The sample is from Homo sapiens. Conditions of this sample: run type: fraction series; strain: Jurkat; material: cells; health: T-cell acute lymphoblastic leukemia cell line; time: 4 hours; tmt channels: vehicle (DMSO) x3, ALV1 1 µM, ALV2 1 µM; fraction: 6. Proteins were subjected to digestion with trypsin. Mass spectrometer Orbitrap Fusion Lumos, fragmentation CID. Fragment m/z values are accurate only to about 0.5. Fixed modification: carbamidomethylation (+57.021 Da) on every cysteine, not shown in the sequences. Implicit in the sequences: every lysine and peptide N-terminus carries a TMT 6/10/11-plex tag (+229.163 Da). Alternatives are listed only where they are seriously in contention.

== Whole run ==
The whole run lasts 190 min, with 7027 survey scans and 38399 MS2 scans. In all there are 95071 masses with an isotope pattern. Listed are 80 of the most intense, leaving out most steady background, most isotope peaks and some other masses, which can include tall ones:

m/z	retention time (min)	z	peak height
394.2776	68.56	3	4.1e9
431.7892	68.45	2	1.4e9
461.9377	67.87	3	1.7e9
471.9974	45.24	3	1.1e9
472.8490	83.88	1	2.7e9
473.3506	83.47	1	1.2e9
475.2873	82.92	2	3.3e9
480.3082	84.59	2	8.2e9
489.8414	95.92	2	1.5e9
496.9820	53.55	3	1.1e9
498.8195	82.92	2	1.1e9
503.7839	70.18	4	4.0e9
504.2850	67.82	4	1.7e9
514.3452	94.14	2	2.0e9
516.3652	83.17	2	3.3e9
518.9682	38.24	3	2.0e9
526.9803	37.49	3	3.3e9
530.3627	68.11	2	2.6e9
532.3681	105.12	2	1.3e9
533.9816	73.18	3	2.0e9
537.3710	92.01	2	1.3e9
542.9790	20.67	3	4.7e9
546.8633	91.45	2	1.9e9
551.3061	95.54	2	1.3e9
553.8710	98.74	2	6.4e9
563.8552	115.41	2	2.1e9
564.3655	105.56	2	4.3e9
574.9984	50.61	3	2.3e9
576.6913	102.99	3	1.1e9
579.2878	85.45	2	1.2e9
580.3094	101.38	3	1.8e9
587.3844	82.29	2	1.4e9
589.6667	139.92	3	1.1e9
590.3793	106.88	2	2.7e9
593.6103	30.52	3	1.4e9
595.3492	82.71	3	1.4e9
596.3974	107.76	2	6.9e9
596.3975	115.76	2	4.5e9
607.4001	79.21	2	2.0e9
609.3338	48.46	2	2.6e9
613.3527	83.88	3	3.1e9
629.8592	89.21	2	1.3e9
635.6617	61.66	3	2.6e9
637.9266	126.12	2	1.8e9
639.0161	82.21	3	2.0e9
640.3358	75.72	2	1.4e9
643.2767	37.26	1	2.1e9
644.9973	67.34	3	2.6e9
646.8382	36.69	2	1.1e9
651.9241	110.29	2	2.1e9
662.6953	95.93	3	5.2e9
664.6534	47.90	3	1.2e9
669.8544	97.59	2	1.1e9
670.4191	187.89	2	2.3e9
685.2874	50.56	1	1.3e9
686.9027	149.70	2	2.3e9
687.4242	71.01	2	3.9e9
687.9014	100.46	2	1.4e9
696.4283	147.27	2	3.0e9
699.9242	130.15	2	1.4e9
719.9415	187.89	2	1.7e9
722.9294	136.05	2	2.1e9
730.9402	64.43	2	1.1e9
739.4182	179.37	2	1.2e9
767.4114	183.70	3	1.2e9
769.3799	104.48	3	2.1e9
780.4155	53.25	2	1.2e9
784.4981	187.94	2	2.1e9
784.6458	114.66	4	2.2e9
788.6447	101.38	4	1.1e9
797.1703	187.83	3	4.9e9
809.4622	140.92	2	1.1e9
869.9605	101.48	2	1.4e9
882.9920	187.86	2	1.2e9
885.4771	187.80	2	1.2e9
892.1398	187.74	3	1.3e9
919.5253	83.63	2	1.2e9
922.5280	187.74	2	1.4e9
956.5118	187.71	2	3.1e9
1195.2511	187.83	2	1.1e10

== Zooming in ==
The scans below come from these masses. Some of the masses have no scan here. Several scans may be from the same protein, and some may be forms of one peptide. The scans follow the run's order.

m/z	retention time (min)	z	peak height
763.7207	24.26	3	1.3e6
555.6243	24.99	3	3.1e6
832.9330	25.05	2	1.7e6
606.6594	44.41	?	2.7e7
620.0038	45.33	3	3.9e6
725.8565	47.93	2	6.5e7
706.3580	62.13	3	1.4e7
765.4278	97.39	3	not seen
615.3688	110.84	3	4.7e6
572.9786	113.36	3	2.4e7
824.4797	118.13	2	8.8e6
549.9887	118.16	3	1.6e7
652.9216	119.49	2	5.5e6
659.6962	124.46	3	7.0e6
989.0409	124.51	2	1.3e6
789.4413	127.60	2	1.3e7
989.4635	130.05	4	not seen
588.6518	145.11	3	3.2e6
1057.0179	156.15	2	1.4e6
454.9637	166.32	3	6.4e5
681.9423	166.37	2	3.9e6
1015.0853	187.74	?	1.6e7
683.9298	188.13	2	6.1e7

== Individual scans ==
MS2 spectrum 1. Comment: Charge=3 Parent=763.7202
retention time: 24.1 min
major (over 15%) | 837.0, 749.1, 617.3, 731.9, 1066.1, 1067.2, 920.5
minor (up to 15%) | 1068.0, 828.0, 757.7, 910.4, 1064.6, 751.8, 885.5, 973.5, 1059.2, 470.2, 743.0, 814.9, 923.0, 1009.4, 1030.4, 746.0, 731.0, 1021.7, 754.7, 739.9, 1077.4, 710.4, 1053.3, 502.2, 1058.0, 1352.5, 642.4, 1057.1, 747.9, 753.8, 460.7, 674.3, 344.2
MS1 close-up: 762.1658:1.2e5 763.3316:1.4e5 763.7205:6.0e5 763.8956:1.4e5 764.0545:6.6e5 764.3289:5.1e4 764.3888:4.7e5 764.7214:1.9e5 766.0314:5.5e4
What it could be:
#1 NTGN[Deamidated]GTQSSMGSPLTRPTPR (prob. 99%)
Ion assignments:
  344.2 b1
  470.2 y4
  502.2 b3
  617.3 b4
  674.3 b5
  710.4 y6-NH3
  749.1 y14-H2O 2+
  828.0 y16-H2O 2+
  837.0 y16 2+
  885.5 b7-H2O or y17-H2O 2+
  910.4 b16 2+
  920.5 y8-NH3
  923.0 y18 2+
  973.5 y19 2+ or b8-NH3
  1009.4 b18 2+
  1058.0 b19 2+
  1064.6 y10-NH3
  1077.4 b9
  1352.5 b12

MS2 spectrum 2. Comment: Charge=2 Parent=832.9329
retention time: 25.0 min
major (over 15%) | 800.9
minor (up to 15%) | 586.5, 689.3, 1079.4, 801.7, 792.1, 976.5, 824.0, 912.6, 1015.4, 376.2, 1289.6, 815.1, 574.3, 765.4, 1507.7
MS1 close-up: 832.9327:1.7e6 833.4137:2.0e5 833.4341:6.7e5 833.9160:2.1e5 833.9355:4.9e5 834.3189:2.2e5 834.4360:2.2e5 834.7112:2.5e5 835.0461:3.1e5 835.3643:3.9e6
What it could be:
#1 SQEDM[Oxidation]NEPLK (prob. 90%)
Ion assignments:
  376.2 y1
  574.3 b3
  586.5 y3
  689.3 b4
  824.0 precursor-H2O 2+
  976.5 y6
  1079.4 b7
  1289.6 b9

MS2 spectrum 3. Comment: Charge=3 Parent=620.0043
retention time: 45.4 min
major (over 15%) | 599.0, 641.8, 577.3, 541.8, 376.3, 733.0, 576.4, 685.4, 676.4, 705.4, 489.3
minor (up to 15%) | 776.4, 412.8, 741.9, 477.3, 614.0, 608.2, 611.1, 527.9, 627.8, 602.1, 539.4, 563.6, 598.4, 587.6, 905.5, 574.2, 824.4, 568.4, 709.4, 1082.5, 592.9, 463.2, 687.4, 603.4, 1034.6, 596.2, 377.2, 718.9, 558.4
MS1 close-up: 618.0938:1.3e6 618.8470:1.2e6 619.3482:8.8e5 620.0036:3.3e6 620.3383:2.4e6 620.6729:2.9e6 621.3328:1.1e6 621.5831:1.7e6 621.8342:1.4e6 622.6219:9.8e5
What it could be:
#1 ATHGLDEEAESLK (prob. 99%)
Ion assignments:
  376.3 y1
  377.2 y1 isotope
  412.8 b6 2+
  477.3 b7 2+
  489.3 y2
  539.4 b3
  541.8 b8 2+
  558.4 y3-H2O
  576.4 y3
  577.3 b9 2+
  596.2 b4
  641.8 b10 2+
  676.4 b11-H2O 2+
  685.4 b11 2+
  687.4 y4-H2O
  705.4 y4
  709.4 b5
  733.0 b12-H2O 2+
  741.9 b12 2+
  776.4 y5
  824.4 b6
  905.5 y6
  1034.6 y7
  1082.5 b8

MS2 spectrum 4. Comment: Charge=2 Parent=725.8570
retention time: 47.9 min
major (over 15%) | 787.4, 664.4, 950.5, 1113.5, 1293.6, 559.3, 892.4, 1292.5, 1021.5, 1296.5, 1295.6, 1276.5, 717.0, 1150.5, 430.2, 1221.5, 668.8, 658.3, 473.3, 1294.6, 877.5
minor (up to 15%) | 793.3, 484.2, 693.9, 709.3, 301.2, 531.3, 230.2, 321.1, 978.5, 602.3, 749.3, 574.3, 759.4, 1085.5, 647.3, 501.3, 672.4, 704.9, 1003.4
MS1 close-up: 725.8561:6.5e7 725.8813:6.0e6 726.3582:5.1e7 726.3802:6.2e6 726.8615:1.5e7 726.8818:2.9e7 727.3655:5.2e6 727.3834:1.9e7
What it could be:
#1 AEEVEYYYR (prob. 99%)
Ion assignments:
  301.2 b1
  321.1 y2-NH3
  430.2 b2
  484.2 y3-NH3
  501.3 y3
  531.3 a3
  559.3 b3
  647.3 y4-NH3
  658.3 b4
  664.4 y4
  717.0 precursor-H2O 2+
  759.4 a5
  787.4 b5
  793.3 y5
  892.4 y6
  950.5 b6
  1003.4 y7-H2O
  1021.5 y7
  1085.5 a7
  1113.5 b7
  1150.5 y8
  1276.5 b8

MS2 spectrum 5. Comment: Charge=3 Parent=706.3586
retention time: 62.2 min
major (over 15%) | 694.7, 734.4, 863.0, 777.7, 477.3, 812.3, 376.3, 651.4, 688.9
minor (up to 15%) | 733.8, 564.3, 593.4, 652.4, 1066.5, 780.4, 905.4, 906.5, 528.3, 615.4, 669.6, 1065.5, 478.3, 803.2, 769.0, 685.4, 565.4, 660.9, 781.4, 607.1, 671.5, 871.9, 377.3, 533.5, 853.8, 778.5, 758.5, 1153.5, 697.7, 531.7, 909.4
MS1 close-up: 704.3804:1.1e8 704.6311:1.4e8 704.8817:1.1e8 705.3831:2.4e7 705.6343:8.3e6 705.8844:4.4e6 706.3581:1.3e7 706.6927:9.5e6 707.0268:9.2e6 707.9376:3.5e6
What it could be:
#1 VLDNSFCSGQESSTK (prob. 99%)
Ion assignments:
  376.3 y1
  377.3 y1 isotope
  477.3 y2
  478.3 y2 isotope
  533.5 b7 2+
  564.3 y3
  565.4 y3 isotope
  651.4 y4
  652.4 y4 isotope
  733.8 b11 2+
  758.5 b5
  777.7 b12 2+
  780.4 y5
  781.4 y5 isotope
  812.3 b13-H2O 2+ or b13-NH3 2+
  905.4 b6
  1065.5 b7

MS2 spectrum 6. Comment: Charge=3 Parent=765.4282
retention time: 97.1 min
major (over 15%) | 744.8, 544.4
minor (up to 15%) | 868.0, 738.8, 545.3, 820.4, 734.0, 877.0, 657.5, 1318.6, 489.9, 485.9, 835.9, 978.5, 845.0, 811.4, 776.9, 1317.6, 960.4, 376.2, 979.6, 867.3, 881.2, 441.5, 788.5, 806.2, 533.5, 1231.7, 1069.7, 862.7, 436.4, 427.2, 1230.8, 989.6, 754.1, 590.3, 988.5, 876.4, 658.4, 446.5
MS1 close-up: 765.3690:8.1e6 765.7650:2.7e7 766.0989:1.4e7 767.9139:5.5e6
What it could be: none found

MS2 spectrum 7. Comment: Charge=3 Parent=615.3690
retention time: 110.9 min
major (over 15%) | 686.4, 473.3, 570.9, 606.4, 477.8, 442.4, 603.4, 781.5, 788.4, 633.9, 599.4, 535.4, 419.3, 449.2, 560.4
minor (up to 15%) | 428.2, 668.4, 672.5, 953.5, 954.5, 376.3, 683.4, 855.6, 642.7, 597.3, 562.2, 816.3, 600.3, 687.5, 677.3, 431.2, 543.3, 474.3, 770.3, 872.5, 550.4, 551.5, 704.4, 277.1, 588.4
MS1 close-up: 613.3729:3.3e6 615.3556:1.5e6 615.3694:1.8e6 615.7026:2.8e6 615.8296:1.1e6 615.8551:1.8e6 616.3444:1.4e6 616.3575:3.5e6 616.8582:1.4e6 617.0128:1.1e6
What it could be:
#1 IQIVTAVDASGSPK (prob. 99%)
Ion assignments:
  376.3 y1
  473.3 y2
  474.3 y2 isotope
  477.8 b7 2+
  535.4 b8 2+
  543.3 y3-NH3
  560.4 y3
  570.9 b9 2+
  599.4 y4-H2O
  633.9 b11-H2O 2+
  683.4 b4
  686.4 b12 2+
  704.4 y5
  855.6 b6
  872.5 y7-H2O

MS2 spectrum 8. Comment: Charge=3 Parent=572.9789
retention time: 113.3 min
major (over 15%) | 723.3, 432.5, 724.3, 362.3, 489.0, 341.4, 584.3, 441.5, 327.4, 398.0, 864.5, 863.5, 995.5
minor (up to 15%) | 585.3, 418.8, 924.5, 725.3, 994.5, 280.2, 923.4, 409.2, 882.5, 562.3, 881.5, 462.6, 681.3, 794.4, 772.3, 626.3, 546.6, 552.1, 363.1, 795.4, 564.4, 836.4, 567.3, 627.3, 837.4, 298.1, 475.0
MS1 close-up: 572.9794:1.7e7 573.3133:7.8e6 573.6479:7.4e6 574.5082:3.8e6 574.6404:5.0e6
What it could be:
#1 APWPLSLPGCPHR (prob. 99%)
Ion assignments:
  341.4 b4 2+
  362.3 y6 2+
  409.2 y3
  418.8 y7 2+
  432.5 b6-H2O 2+
  441.5 b6 2+
  489.0 b7-H2O 2+
  552.1 y4-NH3
  584.3 b3
  585.3 b3 isotope
  626.3 y5
  681.3 b4
  723.3 y6
  794.4 b5
  836.4 y7
  863.5 b6-H2O
  881.5 b6
  923.4 y8
  994.5 b7

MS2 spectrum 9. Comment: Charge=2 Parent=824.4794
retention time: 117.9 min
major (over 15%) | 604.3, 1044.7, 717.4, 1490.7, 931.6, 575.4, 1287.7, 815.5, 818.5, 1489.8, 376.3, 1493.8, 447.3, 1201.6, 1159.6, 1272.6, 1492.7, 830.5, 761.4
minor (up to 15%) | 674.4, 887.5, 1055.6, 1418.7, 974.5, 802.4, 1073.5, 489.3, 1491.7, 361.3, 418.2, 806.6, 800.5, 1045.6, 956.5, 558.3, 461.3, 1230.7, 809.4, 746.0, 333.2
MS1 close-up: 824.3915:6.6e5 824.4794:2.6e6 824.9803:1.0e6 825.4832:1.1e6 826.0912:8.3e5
What it could be:
#1 MGADLLGSVQAK (prob. 99%)
Ion assignments:
  333.2 a1
  361.3 b1
  376.3 y1
  418.2 b2
  447.3 y2
  461.3 a3
  489.3 b3
  558.3 y3-NH3
  575.4 y3
  604.3 b4
  674.4 y4
  717.4 b5
  761.4 y5
  800.5 y6-H2O
  802.4 a6
  815.5 precursor-H2O 2+
  818.5 y6
  830.5 b6
  887.5 b7
  931.6 y7
  956.5 b8-H2O
  974.5 b8
  1044.7 y8
  1055.6 b9-H2O
  1073.5 b9
  1159.6 y9
  1201.6 b10
  1230.7 y10
  1272.6 b11
  1287.7 y11

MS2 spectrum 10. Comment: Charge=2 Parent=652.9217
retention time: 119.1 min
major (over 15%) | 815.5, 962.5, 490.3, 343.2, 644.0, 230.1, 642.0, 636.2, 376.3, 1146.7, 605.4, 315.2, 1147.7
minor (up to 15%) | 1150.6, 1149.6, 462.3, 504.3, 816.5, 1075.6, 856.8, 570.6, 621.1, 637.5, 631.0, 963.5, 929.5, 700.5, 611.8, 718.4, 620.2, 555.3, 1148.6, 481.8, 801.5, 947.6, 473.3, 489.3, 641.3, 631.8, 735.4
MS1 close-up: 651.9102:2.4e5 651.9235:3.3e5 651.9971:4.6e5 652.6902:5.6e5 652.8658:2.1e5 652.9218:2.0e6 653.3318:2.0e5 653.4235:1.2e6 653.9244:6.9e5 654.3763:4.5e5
What it could be:
#1 IFPLTQK (prob. 99%)
Ion assignments:
  315.2 a1
  343.2 b1
  376.3 y1
  462.3 a2
  481.8 y6 2+
  490.3 b2
  504.3 y2
  605.4 y3
  644.0 precursor-H2O 2+
  718.4 y4
  801.5 b5
  815.5 y5
  816.5 y5 isotope
  929.5 b6
  962.5 y6
  963.5 y6 isotope

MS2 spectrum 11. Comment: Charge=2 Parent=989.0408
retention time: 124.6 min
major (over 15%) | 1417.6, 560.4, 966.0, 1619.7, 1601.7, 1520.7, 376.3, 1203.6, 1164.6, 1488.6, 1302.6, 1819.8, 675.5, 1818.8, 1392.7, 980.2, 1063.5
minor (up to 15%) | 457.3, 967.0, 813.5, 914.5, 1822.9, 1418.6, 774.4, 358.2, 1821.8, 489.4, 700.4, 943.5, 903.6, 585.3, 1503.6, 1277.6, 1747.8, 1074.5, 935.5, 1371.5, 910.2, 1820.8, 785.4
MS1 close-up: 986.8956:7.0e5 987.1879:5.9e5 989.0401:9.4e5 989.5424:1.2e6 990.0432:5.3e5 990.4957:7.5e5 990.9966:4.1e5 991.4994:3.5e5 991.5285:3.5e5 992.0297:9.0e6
What it could be:
#1 QVQS[Formyl]LTCEVDALK (prob. 90%)
Ion assignments:
  358.2 b1
  376.3 y1
  457.3 b2
  489.4 y2
  560.4 y3
  585.3 b3
  675.5 y4
  700.4 b4
  774.4 y5
  785.4 a5
  813.5 b5
  903.6 y6
  914.5 b6
  980.2 precursor-H2O 2+
  1063.5 y7
  1074.5 b7
  1164.6 y8
  1203.6 b8
  1277.6 y9
  1302.6 b9
  1392.7 y10
  1417.6 b10
  1418.6 b10 isotope
  1488.6 b11
  1503.6 y11-NH3
  1520.7 y11
  1601.7 b12
  1619.7 y12

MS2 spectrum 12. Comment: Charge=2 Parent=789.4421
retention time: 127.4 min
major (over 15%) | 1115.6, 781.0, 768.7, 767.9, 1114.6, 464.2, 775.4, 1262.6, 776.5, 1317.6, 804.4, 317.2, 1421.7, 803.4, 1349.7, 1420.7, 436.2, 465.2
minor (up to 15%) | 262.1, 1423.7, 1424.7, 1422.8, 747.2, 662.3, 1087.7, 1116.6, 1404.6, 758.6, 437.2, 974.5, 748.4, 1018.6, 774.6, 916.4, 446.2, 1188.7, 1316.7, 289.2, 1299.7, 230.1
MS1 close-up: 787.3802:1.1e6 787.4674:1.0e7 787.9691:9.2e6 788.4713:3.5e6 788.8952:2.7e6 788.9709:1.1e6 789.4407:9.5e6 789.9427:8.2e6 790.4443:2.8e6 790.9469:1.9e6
What it could be:
#1 SFPTLPTLTESR (prob. 90%)
Ion assignments:
  262.1 y2
  289.2 a1
  317.2 b1
  436.2 a2
  446.2 b2-H2O
  464.2 b2
  662.3 b4
  775.4 b5
  803.4 y7
  916.4 y8
  1114.6 y10
  1299.7 b10-NH3
  1316.7 b10

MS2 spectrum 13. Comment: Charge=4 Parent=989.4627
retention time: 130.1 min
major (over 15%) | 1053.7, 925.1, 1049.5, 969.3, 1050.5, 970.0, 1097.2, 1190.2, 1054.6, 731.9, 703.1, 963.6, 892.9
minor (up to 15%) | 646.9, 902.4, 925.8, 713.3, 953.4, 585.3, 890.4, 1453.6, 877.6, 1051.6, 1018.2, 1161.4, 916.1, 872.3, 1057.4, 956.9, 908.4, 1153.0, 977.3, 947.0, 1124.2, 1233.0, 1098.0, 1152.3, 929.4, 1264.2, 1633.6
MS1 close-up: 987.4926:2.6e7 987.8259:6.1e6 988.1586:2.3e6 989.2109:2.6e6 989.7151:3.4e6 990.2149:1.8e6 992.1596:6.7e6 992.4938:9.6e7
What it could be:
#1 DTLDDLFPNEDEQSPAPSPGGGDVSGQHGGYEIPAR as its M+1 isotope (prob. 60%)
Ion assignments:
  585.3 y5
  646.9 y20 3+
  703.1 y22 3+
  731.9 y23 3+
  877.6 y18 2+
  892.9 y27-H2O 3+
  902.4 b6
  925.1 b14 2+
  969.3 y20 2+ or y29 3+
  1018.2 y30 3+
  1049.5 b7
  1050.5 b7 isotope
  1053.7 y22 2+
  1097.2 y23 2+
  1161.4 y24 2+
  1453.6 y29 2+
  1633.6 b12

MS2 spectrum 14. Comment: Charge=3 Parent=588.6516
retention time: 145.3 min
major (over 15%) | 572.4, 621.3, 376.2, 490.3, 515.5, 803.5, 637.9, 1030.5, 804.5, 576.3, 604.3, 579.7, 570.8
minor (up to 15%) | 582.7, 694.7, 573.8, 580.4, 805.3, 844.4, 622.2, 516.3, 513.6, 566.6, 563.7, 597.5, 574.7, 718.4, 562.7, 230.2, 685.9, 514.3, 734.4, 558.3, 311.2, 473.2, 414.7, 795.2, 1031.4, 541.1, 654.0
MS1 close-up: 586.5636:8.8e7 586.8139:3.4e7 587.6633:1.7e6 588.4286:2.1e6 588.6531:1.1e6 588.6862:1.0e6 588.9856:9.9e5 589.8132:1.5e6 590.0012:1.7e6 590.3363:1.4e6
What it could be:
#1 AIEDADWIMNK (prob. 99%)
Ion assignments:
  311.2 y3 2+
  376.2 y1
  473.2 y2-NH3
  490.3 y2
  515.5 b7 2+
  572.4 b8 2+
  582.7 precursor-H2O 3+
  604.3 y3-NH3
  621.3 y3
  622.2 y3 isotope
  637.9 b9 2+
  685.9 b10-H2O 2+
  694.7 b10 2+
  734.4 y4
  844.4 b6
  1030.5 b7
  1031.4 b7 isotope

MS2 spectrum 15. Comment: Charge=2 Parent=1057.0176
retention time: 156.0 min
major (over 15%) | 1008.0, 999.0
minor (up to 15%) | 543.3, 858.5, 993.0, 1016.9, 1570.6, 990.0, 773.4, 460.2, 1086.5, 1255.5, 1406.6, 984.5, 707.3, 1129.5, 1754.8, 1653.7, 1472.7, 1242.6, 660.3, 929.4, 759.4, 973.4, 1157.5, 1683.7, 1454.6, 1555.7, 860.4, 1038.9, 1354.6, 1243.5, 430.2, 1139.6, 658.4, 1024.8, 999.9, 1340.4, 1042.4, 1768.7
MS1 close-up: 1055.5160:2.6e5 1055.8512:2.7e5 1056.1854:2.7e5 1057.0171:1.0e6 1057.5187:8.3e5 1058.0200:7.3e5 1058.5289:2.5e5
What it could be:
#1 YAQDYNPFWCYK (prob. 75%)
#2 EQANGEVRACSLPHCR (prob. 10%)
Ion assignments for the first candidate:
  707.3 b4
  984.5 b6
  1129.5 y6
  1406.6 y8

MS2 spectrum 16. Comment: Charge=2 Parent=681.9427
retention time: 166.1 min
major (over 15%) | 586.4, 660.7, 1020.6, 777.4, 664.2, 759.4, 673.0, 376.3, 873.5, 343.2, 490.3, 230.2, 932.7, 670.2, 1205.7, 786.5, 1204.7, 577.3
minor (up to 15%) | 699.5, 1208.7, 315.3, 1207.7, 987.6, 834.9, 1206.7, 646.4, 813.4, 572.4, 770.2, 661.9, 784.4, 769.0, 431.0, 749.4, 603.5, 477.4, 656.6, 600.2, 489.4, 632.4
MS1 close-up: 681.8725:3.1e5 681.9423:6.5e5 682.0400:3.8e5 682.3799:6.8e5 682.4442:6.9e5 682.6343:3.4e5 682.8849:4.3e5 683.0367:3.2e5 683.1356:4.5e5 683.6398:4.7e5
What it could be:
#1 IFSSLPLK (prob. 99%)
Ion assignments:
  315.3 a1
  343.2 b1
  376.3 y1
  489.4 y2
  490.3 b2
  577.3 b3
  586.4 y3
  646.4 b4-H2O
  664.2 b4
  673.0 precursor-H2O 2+
  699.5 y4
  749.4 a5
  759.4 b5-H2O
  777.4 b5
  786.5 y5
  873.5 y6
  987.6 b7
  1020.6 y7

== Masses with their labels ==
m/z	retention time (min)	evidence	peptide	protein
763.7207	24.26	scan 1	NTGN[Deamidated]GTQSSMGSPLTRPTPR	CLASP2 (or a close relative)
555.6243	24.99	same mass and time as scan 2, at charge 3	SQEDM[Oxidation]NEPLK	CLASP2 (or a close relative)
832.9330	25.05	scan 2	SQEDM[Oxidation]NEPLK	CLASP2 (or a close relative)
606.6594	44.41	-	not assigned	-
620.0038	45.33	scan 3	ATHGLDEEAESLK	COPA
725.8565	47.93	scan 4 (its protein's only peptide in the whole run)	AEEVEYYYR	KLC2 (rests on one peptide)
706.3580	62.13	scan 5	VLDNSFCSGQESSTK	RESF1
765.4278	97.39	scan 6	not assigned	-
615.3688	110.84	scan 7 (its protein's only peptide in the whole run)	IQIVTAVDASGSPK	NR2C2 (rests on one peptide)
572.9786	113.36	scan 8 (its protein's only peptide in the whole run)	APWPLSLPGCPHR	ACP2 (rests on one peptide)
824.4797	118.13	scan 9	MGADLLGSVQAK	CLASP2 (or a close relative)
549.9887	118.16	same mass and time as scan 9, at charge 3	MGADLLGSVQAK	CLASP2 (or a close relative)
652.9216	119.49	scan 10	IFPLTQK	RESF1
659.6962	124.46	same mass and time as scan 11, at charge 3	QVQS[Formyl]LTCEVDALK	VIM
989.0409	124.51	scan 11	QVQS[Formyl]LTCEVDALK	VIM
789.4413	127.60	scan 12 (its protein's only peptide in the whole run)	SFPTLPTLTESR	RUNX3 (rests on one peptide)
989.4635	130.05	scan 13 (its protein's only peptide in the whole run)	DTLDDLFPNEDEQSPAPSPGGGDVSGQHGGYEIPAR as its M+1 isotope (uncertain)	KLC2, if the peptide is right (rests on one peptide)
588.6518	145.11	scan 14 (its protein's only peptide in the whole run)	AIEDADWIMNK	LYRM9 (rests on one peptide)
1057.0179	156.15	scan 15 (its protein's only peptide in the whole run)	YAQDYNPFWCYK (uncertain)	TMEM248, if the peptide is right (rests on one peptide)
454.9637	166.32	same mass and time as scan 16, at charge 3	IFSSLPLK	RESF1
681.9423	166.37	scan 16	IFSSLPLK	RESF1
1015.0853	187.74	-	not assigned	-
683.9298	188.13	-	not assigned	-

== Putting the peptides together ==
- Scans 1, 2 and 9: 3 peptides of Isoform 3 of CLIP-associating protein 2 (CLASP2, O75122-3). These scans cover residues 966-977, 1102-1121 and 1176-1185 of its 1515 residues. Each could also come from a close relative.
- Scans 5, 10 and 16: 3 peptides of Retroelement silencing factor 1 (RESF1, Q9HCM1). These scans cover residues 644-658, 831-837 and 912-919 of its 1747 residues.